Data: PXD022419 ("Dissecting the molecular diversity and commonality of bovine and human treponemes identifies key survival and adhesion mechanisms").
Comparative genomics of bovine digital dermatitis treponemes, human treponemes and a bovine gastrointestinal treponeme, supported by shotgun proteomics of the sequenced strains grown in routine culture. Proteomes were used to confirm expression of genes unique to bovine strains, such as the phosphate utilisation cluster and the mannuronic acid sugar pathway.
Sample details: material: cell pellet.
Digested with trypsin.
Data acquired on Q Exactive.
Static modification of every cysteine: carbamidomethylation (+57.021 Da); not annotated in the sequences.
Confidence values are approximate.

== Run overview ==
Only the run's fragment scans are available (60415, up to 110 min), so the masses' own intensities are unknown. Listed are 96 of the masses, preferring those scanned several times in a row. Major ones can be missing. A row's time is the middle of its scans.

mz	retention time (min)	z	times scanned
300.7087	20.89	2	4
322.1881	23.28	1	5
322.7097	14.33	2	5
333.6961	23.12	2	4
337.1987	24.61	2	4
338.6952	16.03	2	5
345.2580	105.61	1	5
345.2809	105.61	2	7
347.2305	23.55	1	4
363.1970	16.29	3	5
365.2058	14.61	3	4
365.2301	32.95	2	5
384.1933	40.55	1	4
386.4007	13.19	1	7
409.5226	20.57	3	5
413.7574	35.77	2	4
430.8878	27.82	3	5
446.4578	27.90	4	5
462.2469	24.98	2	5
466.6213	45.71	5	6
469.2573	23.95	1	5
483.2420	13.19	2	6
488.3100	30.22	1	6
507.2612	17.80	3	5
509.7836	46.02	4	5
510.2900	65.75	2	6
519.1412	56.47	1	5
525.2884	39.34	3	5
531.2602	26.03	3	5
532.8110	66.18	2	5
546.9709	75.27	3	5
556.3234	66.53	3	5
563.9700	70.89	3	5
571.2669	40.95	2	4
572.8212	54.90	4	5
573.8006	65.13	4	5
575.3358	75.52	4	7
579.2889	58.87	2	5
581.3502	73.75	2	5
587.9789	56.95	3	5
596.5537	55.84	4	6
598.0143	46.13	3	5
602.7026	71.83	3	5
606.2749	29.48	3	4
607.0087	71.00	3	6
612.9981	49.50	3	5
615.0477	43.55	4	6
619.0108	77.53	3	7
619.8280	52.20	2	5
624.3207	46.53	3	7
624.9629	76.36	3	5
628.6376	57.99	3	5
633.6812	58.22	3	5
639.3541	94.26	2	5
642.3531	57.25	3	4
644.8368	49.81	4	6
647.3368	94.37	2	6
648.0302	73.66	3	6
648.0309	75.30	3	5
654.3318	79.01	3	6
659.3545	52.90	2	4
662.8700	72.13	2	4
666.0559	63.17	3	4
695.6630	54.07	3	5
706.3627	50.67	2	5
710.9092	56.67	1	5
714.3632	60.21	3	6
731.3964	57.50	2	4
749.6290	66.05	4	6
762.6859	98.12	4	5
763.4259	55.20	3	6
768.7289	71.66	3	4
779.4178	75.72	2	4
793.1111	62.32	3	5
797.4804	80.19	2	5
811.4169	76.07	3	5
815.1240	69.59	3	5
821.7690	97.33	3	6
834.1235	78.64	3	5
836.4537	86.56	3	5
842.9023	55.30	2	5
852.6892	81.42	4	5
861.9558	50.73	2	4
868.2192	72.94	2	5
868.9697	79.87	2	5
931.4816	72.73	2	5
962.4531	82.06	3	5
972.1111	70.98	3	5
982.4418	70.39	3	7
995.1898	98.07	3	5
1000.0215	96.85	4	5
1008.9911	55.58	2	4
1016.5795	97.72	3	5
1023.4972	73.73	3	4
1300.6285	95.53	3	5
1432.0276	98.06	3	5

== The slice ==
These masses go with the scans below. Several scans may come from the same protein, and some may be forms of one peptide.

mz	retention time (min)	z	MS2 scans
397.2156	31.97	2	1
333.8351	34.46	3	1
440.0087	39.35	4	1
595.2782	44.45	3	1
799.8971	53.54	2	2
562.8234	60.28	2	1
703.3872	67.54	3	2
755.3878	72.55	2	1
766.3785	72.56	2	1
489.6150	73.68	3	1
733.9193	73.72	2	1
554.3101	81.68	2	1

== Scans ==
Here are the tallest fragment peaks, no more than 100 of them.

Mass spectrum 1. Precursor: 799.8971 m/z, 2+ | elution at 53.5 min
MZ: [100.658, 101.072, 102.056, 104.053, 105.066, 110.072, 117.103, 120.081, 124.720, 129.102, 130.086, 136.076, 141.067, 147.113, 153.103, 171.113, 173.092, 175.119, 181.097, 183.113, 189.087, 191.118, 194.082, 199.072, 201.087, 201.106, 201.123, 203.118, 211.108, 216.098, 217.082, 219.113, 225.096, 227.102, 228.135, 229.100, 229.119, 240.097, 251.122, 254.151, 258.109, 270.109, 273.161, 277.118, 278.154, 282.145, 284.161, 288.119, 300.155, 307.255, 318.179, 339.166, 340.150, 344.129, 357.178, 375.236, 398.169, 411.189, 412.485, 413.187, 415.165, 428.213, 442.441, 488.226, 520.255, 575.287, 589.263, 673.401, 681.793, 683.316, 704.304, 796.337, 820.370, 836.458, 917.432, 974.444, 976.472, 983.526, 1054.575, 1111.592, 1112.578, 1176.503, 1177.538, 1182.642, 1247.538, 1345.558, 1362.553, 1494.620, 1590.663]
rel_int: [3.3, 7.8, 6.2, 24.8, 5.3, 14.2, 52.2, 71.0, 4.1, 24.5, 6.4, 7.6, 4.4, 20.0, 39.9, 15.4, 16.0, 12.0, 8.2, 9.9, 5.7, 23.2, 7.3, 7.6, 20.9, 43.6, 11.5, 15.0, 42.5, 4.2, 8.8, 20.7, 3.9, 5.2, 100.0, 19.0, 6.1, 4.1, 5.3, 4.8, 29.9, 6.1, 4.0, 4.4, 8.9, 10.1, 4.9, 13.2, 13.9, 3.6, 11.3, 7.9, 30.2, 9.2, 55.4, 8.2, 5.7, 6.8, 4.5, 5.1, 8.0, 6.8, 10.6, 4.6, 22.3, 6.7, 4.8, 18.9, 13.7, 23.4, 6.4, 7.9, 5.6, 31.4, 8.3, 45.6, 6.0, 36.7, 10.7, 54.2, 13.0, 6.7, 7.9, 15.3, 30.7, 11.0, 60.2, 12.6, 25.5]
Possible peptides:
1. AESEAGAFYAVQSLR	99%
From: beta-N-acetylhexosaminidase (FUT82_07365, A0A0B7GSA8, Treponema phagedenis)
Matched peaks:
175.119	y1
375.236	y3
673.401	y6
836.458	y7
983.526	y8
1054.575	y9
1111.592	y10
1182.642	y11
201.087	b2
288.119	b3
270.109	b3-H2O
173.092	a2
240.097	internal-EAG-H2O
258.109	internal-EAG
101.072	imm. Q
102.056	imm. E
120.081	imm. F
136.076	imm. Y

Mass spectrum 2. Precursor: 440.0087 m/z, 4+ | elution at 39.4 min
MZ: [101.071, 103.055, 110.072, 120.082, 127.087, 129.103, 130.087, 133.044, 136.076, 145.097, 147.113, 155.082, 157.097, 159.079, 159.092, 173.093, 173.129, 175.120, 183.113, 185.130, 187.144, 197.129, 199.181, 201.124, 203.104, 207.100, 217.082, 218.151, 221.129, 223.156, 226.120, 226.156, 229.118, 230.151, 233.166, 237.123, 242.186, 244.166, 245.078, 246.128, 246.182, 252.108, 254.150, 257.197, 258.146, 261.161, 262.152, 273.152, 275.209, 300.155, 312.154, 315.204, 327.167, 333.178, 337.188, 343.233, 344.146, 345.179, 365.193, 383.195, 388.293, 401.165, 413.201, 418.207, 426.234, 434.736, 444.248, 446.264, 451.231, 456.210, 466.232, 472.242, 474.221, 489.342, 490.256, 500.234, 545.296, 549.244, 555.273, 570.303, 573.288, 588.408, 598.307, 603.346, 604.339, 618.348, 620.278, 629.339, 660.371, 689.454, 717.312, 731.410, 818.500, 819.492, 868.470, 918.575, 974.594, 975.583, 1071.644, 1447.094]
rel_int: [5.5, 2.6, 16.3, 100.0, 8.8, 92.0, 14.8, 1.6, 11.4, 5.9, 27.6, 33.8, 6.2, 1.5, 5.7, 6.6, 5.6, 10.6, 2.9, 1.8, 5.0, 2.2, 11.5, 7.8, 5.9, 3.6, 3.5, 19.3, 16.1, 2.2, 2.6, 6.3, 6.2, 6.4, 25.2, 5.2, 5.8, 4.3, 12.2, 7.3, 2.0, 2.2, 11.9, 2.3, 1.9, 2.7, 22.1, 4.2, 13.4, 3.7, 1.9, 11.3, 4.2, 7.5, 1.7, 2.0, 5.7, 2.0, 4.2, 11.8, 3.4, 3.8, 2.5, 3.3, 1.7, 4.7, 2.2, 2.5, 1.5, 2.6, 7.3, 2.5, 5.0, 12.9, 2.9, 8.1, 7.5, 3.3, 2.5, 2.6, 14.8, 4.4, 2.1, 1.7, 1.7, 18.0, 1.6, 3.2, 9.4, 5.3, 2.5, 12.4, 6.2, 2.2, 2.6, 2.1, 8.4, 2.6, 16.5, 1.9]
Possible peptides:
1. TKDEVLPGVETVTLKK	99%
From: LapA family protein (TPHV1_320015, A0A0B7GXU3, Treponema phagedenis)
Matched peaks:
147.113	y1
275.209	y2
388.293	y3
489.342	y4
588.408	y5
689.454	y6
818.500	y7
974.594	y9
1071.644	y10
230.151	b2
345.179	b3
173.093	b3 2+
474.221	b4
573.288	b5
129.103	y1-H2O
130.087	y1-NH3
257.197	y2-H2O
327.167	b3-H2O
456.210	b4-H2O
555.273	b5-H2O
545.296	a5

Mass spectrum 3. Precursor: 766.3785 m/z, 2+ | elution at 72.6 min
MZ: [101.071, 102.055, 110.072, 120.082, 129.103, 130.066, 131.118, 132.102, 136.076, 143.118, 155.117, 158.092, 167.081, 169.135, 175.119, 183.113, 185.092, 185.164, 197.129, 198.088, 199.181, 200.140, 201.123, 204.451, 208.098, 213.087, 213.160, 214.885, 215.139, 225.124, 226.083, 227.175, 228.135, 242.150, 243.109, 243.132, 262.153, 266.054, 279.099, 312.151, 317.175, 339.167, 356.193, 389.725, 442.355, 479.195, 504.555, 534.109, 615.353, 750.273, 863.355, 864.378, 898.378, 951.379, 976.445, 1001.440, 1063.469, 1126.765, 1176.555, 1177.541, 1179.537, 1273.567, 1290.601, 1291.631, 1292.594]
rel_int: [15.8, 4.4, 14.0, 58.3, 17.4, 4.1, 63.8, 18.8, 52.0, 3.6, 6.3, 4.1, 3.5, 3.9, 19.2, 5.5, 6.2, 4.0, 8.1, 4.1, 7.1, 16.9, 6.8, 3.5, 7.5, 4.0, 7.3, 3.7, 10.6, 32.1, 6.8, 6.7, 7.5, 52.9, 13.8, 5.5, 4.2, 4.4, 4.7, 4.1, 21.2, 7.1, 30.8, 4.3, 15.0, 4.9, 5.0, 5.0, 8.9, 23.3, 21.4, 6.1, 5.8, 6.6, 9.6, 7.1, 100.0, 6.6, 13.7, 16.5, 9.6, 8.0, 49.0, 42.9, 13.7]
Possible peptides:
1. LQNLSLLYCDSAL + a sodium ion in place of a proton (+21.982 Da) (site open)	90%
From: beta-N-acetylhexosaminidase (FUT82_07365, A0A0B7GSA8, Treponema phagedenis)
Matched peaks:
132.102	y1
750.273	y6
863.355	y7
976.445	y8
1063.469	y9
1176.555	y10
1290.601	y11
242.150	b2
356.193	b3
1273.567	y11-NH3
225.124	b2-NH3
339.167	b3-NH3
183.113	internal-LS-H2O
199.181	internal-LL-CO
200.140	internal-NL-CO
201.123	internal-LS
227.175	internal-LL
228.135	internal-NL
243.109	internal-QN
101.071	imm. Q
136.076	imm. Y

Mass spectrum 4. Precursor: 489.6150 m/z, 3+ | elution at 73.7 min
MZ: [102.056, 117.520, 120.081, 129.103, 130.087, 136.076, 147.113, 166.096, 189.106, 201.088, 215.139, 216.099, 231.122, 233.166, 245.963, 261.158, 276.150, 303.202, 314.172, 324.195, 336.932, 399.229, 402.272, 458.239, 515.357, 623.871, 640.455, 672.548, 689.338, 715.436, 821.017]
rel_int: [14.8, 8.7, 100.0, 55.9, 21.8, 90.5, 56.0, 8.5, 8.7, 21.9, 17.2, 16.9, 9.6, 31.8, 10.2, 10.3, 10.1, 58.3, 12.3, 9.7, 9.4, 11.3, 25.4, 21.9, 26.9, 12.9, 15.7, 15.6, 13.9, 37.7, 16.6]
Possible peptides:
1. FLQSYLAELVGVK	99%
From: beta-N-acetylhexosaminidase (FUT82_07365, A0A0B7GSA8, Treponema phagedenis)
Matched peaks:
147.113	y1
303.202	y3
402.272	y4
515.357	y5
715.436	y7
261.158	b2
129.103	y1-H2O
130.087	y1-NH3
458.239	b4-H2O
233.166	a2
201.088	internal-AE
216.099	internal-QS
314.172	internal-LAE
102.056	imm. E
120.081	imm. F
136.076	imm. Y

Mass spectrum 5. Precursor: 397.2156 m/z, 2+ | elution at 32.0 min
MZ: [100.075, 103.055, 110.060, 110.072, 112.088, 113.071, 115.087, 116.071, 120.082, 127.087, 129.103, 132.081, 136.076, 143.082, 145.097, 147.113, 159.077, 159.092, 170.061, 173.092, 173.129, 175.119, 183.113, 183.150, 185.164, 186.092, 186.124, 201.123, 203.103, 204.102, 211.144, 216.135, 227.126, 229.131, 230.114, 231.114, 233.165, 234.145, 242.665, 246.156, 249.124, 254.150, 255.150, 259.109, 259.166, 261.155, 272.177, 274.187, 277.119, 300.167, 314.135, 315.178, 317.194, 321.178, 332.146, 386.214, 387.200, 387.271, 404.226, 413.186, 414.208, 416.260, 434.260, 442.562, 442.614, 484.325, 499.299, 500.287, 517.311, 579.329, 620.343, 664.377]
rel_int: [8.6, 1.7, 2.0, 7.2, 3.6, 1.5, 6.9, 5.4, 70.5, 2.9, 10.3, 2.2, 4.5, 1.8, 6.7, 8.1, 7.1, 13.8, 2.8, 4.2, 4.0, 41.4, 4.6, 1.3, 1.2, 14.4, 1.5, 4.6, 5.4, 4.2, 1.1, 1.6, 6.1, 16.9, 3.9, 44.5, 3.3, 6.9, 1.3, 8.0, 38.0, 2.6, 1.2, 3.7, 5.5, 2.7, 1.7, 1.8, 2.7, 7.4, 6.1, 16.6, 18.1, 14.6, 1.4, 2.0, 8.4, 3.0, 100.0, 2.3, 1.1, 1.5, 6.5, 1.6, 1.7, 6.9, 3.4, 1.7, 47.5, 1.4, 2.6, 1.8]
Possible peptides:
1. EFLSAAR	99%
From: beta-N-acetylhexosaminidase (FUT82_07365, A0A0B7GSA8, Treponema phagedenis)
Matched peaks:
175.119	y1
246.156	y2
317.194	y3
404.226	y4
517.311	y5
664.377	y6
277.119	b2
229.131	y2-NH3
300.167	y3-NH3
386.214	y4-H2O
387.200	y4-NH3
499.299	y5-H2O
500.287	y5-NH3
259.109	b2-H2O
249.124	a2
115.087	internal-AA-CO
143.082	internal-AA
159.077	internal-SA
173.129	internal-LS-CO
183.113	internal-LS-H2O
201.123	internal-LS
230.114	internal-SAA
112.088	imm. R-NH3
120.082	imm. F

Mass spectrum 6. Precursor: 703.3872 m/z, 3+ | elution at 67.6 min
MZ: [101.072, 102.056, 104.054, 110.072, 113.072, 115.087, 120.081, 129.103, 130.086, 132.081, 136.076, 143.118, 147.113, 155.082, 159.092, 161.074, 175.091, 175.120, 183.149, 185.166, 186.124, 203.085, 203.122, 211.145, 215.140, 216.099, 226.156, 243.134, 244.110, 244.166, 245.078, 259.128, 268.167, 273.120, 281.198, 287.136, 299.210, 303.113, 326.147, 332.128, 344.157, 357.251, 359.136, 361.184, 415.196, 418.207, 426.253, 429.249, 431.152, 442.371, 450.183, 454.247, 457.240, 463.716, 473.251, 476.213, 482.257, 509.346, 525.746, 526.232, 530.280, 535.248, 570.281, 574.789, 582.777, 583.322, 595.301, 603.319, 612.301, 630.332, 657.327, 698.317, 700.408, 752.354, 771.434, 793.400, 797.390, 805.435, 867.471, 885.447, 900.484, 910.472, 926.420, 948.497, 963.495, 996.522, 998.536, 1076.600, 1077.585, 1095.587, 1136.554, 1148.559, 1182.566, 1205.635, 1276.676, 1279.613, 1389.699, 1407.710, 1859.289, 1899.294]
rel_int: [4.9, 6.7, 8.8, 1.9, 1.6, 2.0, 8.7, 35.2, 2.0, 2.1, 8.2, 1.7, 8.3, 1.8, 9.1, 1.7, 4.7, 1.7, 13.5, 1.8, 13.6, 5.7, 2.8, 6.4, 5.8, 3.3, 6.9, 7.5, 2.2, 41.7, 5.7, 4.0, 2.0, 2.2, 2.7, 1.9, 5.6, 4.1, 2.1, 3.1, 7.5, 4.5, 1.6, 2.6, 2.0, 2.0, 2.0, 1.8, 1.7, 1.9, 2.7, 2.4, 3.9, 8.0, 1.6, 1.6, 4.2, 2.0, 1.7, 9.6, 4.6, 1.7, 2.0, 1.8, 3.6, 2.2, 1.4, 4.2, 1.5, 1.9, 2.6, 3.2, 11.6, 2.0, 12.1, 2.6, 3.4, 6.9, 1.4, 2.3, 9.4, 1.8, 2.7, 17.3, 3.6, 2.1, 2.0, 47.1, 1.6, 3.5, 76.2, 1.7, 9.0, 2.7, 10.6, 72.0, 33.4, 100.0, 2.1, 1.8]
Possible peptides:
1. GKIPIGWDEVLEAGSQALPK	99%
From: beta-N-acetylhexosaminidase (FUT82_07365, A0A0B7GSA8, Treponema phagedenis)
Matched peaks:
147.113	y1
244.166	y2
357.251	y3
700.408	y7
771.434	y8
900.484	y9
186.124	b2
299.210	b3
509.346	b5
867.471	b8
996.522	b9
1095.587	b10
129.103	y1-H2O
130.086	y1-NH3
226.156	y2-H2O
281.198	b3-H2O
1077.585	b10-H2O
101.072	imm. Q
102.056	imm. E
159.092	imm. W

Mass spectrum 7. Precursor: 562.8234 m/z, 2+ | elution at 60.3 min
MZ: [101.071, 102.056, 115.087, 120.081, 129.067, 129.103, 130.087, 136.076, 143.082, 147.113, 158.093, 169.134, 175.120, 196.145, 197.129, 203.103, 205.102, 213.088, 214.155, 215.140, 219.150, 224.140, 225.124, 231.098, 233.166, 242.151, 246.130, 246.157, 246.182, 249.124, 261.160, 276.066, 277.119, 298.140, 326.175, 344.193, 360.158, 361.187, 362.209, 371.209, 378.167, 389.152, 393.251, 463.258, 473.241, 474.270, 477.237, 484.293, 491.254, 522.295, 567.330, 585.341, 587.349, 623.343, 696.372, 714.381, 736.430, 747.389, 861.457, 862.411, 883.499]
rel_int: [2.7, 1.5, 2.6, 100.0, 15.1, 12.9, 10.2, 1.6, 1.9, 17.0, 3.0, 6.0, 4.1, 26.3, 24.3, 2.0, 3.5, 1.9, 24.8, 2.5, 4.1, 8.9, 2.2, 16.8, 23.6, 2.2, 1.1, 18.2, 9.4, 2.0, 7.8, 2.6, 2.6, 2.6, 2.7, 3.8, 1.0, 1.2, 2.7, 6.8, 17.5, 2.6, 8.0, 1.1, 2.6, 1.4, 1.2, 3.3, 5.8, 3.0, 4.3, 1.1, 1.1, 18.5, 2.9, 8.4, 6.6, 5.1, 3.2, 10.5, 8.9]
Possible peptides:
1. QIFITEFVK	99%
From: beta-N-acetylhexosaminidase (FUT82_07365, A0A0B7GSA8, Treponema phagedenis)
Matched peaks:
147.113	y1
246.182	y2
393.251	y3
522.295	y4
623.343	y5
736.430	y6
883.499	y7
242.151	b2
129.103	y1-H2O
130.087	y1-NH3
224.140	b2-H2O
225.124	b2-NH3
371.209	b3-H2O
484.293	b4-H2O
585.341	b5-H2O
714.381	b6-H2O
861.457	b7-H2O
101.071	a1
214.155	a2
197.129	internal-IT-H2O
203.103	internal-TE-CO
213.088	internal-TE-H2O
215.140	internal-IT
231.098	internal-TE
249.124	internal-EF-CO
277.119	internal-EF
360.158	internal-TEF-H2O
362.209	internal-FIT
378.167	internal-TEF
477.237	internal-TEFV
491.254	internal-FITE
102.056	imm. E
120.081	imm. F
Probable second peptide in the scan: FLDCLLDAR [z=2] - y1 175.120, y2 246.157, b2 261.160, y3 361.187, y4 474.270, y5 587.349, y6 747.389, y7 862.411

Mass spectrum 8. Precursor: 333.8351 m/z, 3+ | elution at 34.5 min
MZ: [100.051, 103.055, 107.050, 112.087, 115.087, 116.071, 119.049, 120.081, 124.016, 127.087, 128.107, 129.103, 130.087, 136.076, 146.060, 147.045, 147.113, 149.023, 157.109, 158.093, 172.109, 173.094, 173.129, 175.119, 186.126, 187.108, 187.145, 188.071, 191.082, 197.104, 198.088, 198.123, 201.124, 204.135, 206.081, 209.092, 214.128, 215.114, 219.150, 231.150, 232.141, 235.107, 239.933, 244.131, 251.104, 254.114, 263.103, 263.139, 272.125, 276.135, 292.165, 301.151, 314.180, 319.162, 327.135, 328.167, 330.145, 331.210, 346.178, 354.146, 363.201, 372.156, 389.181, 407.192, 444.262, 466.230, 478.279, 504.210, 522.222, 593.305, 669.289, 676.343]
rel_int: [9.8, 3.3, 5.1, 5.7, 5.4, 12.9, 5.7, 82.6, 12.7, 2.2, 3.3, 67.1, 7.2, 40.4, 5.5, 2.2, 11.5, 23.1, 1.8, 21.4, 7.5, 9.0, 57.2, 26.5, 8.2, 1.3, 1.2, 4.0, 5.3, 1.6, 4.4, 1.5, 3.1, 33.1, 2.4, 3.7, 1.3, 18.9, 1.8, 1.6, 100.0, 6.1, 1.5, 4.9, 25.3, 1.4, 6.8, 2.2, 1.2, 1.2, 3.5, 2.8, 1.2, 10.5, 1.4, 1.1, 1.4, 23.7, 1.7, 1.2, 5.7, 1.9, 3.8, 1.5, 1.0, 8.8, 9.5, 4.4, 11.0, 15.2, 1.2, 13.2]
Possible peptides:
1. DYKDFVGR	99%
From: beta-N-acetylhexosaminidase (FUT82_07365, A0A0B7GSA8, Treponema phagedenis)
Matched peaks:
175.119	y1
232.141	y2
331.210	y3
478.279	y4
593.305	y5
407.192	b3
522.222	b4
669.289	b5
157.109	y1-H2O
158.093	y1-NH3
214.128	y2-H2O
215.114	y2-NH3
314.180	y3-NH3
389.181	b3-H2O
504.210	b4-H2O
251.104	a2
235.107	internal-DF-CO
244.131	internal-KD
263.103	internal-DF
292.165	internal-YK
112.087	imm. R-NH3
120.081	imm. F
136.076	imm. Y

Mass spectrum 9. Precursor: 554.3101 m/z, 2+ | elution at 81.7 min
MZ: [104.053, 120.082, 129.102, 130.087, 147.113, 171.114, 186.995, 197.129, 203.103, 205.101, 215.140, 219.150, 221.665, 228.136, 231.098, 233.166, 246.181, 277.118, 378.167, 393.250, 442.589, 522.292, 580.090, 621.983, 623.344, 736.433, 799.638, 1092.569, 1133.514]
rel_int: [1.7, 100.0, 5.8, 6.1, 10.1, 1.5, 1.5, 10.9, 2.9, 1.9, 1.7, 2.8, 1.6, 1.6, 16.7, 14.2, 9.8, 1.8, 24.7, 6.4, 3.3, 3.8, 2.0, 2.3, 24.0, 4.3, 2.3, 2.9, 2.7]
Against scan 7, the neutral mass is about 17.03 Da lighter. Shared peaks include that scan's y1, y2, y3, y4 and y5.
Possible peptides:
1. (pyro)-QIFITEFVK	99%
From: beta-N-acetylhexosaminidase (FUT82_07365, A0A0B7GSA8, Treponema phagedenis)
Matched peaks:
147.113	y1
246.181	y2
393.250	y3
522.292	y4
623.344	y5
129.102	y1-H2O
130.087	y1-NH3
197.129	a2
203.103	internal-TE-CO
215.140	internal-IT
231.098	internal-TE
277.118	internal-EF
378.167	internal-TEF
120.082	imm. F

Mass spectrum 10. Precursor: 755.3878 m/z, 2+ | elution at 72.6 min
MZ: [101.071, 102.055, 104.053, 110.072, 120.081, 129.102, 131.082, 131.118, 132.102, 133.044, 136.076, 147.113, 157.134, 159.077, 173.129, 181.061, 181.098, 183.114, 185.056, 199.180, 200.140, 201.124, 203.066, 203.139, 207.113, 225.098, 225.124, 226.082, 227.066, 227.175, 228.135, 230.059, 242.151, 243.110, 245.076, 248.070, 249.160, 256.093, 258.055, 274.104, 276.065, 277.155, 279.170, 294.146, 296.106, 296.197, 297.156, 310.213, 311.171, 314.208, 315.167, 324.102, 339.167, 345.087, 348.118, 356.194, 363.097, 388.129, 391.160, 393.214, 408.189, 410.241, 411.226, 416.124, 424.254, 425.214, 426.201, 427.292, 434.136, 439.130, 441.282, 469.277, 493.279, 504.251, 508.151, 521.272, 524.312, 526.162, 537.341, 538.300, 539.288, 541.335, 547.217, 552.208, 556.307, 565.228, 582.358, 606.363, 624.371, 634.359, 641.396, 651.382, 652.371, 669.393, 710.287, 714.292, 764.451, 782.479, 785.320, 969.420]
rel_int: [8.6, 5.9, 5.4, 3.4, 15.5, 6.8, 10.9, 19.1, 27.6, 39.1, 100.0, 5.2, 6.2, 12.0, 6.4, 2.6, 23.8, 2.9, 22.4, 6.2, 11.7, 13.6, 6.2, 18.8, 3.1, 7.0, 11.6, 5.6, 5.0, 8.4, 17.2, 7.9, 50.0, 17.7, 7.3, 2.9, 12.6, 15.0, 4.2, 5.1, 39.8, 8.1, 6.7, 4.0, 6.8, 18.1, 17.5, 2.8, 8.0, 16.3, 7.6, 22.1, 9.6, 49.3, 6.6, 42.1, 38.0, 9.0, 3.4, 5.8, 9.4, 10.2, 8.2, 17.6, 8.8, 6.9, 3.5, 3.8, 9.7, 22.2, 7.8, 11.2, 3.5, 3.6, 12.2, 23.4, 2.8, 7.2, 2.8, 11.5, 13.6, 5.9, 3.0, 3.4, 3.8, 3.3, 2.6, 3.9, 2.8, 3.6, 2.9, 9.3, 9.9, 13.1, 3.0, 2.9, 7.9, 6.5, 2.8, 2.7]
Compared with scan 3, this peptide measures about 21.98 Da lighter. The peaks in common include scan 3's b2, b3 and y1.
Possible peptides:
1. LQNLSLLYCDSAL	99%
From: beta-N-acetylhexosaminidase (FUT82_07365, A0A0B7GSA8, Treponema phagedenis)
Matched peaks:
132.102	y1
203.139	y2
565.228	y5
242.151	b2
356.194	b3
469.277	b4
556.307	b5
669.393	b6
782.479	b7
547.217	y5-H2O
710.287	y6-H2O
225.124	b2-NH3
339.167	b3-NH3
538.300	b5-H2O
539.288	b5-NH3
651.382	b6-H2O
652.371	b6-NH3
441.282	a4
641.396	a6
256.093	internal-DSA-H2O
274.104	internal-DSA
296.197	internal-LSL-H2O
297.156	internal-NLS-H2O
314.208	internal-LSL
315.167	internal-NLS
345.087	internal-CDS-H2O
363.097	internal-CDS
427.292	internal-LSLL
434.136	internal-CDSA
439.130	internal-YCD
526.162	internal-YCDS
101.071	imm. Q
133.044	imm. C(cam)
136.076	imm. Y

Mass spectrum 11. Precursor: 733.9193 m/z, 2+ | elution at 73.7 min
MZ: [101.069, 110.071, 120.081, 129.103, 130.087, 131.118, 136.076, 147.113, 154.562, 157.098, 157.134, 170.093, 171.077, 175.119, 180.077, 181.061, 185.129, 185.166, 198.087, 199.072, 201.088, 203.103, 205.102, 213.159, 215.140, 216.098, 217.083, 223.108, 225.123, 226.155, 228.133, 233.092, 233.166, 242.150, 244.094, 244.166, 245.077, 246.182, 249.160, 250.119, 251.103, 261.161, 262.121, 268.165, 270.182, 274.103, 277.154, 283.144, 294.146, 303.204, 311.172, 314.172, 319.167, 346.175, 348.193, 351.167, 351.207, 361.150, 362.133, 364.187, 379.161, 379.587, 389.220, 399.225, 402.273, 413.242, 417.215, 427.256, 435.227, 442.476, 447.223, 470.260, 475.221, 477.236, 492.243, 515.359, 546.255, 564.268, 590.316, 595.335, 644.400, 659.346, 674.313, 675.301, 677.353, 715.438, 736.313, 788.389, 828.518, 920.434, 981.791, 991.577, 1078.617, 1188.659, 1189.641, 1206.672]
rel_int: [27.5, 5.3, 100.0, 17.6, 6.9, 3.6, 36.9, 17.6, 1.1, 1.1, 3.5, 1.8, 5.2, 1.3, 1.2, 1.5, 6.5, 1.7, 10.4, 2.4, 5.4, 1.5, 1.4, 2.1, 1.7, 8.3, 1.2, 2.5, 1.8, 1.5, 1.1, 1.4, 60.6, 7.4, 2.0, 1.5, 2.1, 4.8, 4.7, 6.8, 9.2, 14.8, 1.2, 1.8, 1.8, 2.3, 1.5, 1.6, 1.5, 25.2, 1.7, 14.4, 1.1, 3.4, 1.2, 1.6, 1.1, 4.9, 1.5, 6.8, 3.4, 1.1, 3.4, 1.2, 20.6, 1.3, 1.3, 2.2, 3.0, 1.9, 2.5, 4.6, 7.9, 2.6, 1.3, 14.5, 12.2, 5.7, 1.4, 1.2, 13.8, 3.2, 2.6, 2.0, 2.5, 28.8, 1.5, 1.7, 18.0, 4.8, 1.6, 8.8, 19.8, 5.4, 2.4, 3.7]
Same neutral mass as scan 4, at another charge and at about the same time. Recurring here: scan 4's b2, y1, y3, y4, y5 and y7.
Possible peptides:
1. FLQSYLAELVGVK	99%
From: beta-N-acetylhexosaminidase (FUT82_07365, A0A0B7GSA8, Treponema phagedenis)
Matched peaks:
147.113	y1
246.182	y2
303.204	y3
402.273	y4
515.359	y5
644.400	y6
715.438	y7
828.518	y8
991.577	y9
1078.617	y10
1206.672	y11
261.161	b2
389.220	b3
129.103	y1-H2O
130.087	y1-NH3
1188.659	y11-H2O
1189.641	y11-NH3
233.166	a2
157.098	internal-VG
157.134	internal-LA-CO
185.129	internal-LA
185.166	internal-LV-CO
198.087	internal-QS-H2O
201.088	internal-AE
213.159	internal-LV
216.098	internal-QS
223.108	internal-SY-CO
233.092	internal-SY-H2O
242.150	internal-LQ
249.160	internal-YL-CO
251.103	internal-SY
270.182	internal-LVG
277.154	internal-YL
314.172	internal-LAE
346.175	internal-SYL-H2O
348.193	internal-YLA
361.150	internal-QSY-H2O
364.187	internal-SYL
379.161	internal-QSY
399.225	internal-ELVG
413.242	internal-AELV
427.256	internal-LAEL
435.227	internal-SYLA
477.236	internal-YLAE
492.243	internal-LQSY
120.081	imm. F
136.076	imm. Y

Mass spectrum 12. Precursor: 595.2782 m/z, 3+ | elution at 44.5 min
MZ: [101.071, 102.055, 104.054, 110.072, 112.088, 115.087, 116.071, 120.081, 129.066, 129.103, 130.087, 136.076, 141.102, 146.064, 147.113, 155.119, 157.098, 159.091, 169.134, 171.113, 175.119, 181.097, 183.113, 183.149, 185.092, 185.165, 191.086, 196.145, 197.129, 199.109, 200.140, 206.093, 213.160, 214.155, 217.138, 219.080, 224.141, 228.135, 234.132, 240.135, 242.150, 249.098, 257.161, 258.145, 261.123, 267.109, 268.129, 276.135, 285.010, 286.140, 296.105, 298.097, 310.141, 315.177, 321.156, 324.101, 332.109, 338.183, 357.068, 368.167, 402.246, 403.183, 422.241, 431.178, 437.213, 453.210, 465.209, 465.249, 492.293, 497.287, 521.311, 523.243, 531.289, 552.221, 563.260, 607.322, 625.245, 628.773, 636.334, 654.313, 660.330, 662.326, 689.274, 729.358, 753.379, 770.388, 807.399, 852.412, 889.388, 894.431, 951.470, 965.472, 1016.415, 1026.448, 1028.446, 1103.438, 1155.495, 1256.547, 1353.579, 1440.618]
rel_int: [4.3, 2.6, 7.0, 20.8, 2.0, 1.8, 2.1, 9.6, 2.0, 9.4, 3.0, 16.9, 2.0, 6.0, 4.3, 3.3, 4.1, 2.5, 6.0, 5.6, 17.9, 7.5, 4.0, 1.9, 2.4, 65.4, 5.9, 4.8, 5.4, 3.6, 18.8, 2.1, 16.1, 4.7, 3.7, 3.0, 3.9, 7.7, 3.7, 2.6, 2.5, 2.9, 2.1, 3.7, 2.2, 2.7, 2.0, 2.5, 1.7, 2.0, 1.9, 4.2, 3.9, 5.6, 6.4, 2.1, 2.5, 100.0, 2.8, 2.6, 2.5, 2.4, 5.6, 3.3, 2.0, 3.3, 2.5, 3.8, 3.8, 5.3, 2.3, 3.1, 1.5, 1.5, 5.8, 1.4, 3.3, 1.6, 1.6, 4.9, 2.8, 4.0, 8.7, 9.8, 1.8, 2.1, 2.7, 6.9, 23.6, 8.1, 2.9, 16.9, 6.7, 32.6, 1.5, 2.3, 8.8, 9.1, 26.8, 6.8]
Possible peptides:
1. VIMSPTEHCYLDYR	99%
From: beta-N-acetylhexosaminidase (FUT82_07365, A0A0B7GSA8, Treponema phagedenis)
Matched peaks:
175.119	y1
338.183	y2
453.210	y3
729.358	y5
889.388	y6
1026.448	y7
1155.495	y8
1256.547	y9
628.773	y9 2+
1440.618	y11
213.160	b2
321.156	y2-NH3
185.165	a2
157.098	internal-SP-CO
171.113	internal-PT-CO
181.097	internal-PT-H2O
185.092	internal-SP
191.086	internal-MS-CO
199.109	internal-PT
219.080	internal-MS
249.098	internal-EH-H2O
267.109	internal-EH
268.129	internal-SPT-H2O
286.140	internal-SPT
296.105	internal-CY-CO
298.097	internal-HC
324.101	internal-CY
465.209	internal-PTEH
625.245	internal-PTEHC
102.055	imm. E
104.054	imm. M
110.072	imm. H
112.088	imm. R-NH3
136.076	imm. Y

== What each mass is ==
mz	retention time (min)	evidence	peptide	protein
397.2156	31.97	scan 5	EFLSAAR	beta-N-acetylhexosaminidase (A0A0B7GSA8)
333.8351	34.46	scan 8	DYKDFVGR	beta-N-acetylhexosaminidase (A0A0B7GSA8)
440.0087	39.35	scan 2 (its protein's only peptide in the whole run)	TKDEVLPGVETVTLKK	LapA family protein (A0A0B7GXU3) (rests on one peptide)
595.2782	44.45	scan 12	VIMSPTEHCYLDYR	beta-N-acetylhexosaminidase (A0A0B7GSA8)
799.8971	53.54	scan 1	AESEAGAFYAVQSLR	beta-N-acetylhexosaminidase (A0A0B7GSA8)
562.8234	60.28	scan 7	QIFITEFVK	beta-N-acetylhexosaminidase (A0A0B7GSA8)
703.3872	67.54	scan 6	GKIPIGWDEVLEAGSQALPK	beta-N-acetylhexosaminidase (A0A0B7GSA8)
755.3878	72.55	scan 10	LQNLSLLYCDSAL	beta-N-acetylhexosaminidase (A0A0B7GSA8)
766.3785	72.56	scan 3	LQNLSLLYCDSAL, carrying a sodium ion in place of a proton (+21.982 Da) at an undetermined site	beta-N-acetylhexosaminidase (A0A0B7GSA8)
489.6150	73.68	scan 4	FLQSYLAELVGVK	beta-N-acetylhexosaminidase (A0A0B7GSA8)
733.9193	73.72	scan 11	FLQSYLAELVGVK	beta-N-acetylhexosaminidase (A0A0B7GSA8)
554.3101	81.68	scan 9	(pyro)-QIFITEFVK	beta-N-acetylhexosaminidase (A0A0B7GSA8)

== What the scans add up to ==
- Scans 1, 3, 4, 5, 6, 7, 8, 9, 10, 11 and 12: 8 peptides of beta-N-acetylhexosaminidase (FUT82_07365, A0A0B7GSA8, Treponema phagedenis). These scans cover residues 36-55, 101-124, 359-378, 401-414, 492-499 and 507-519 of its 519 residues.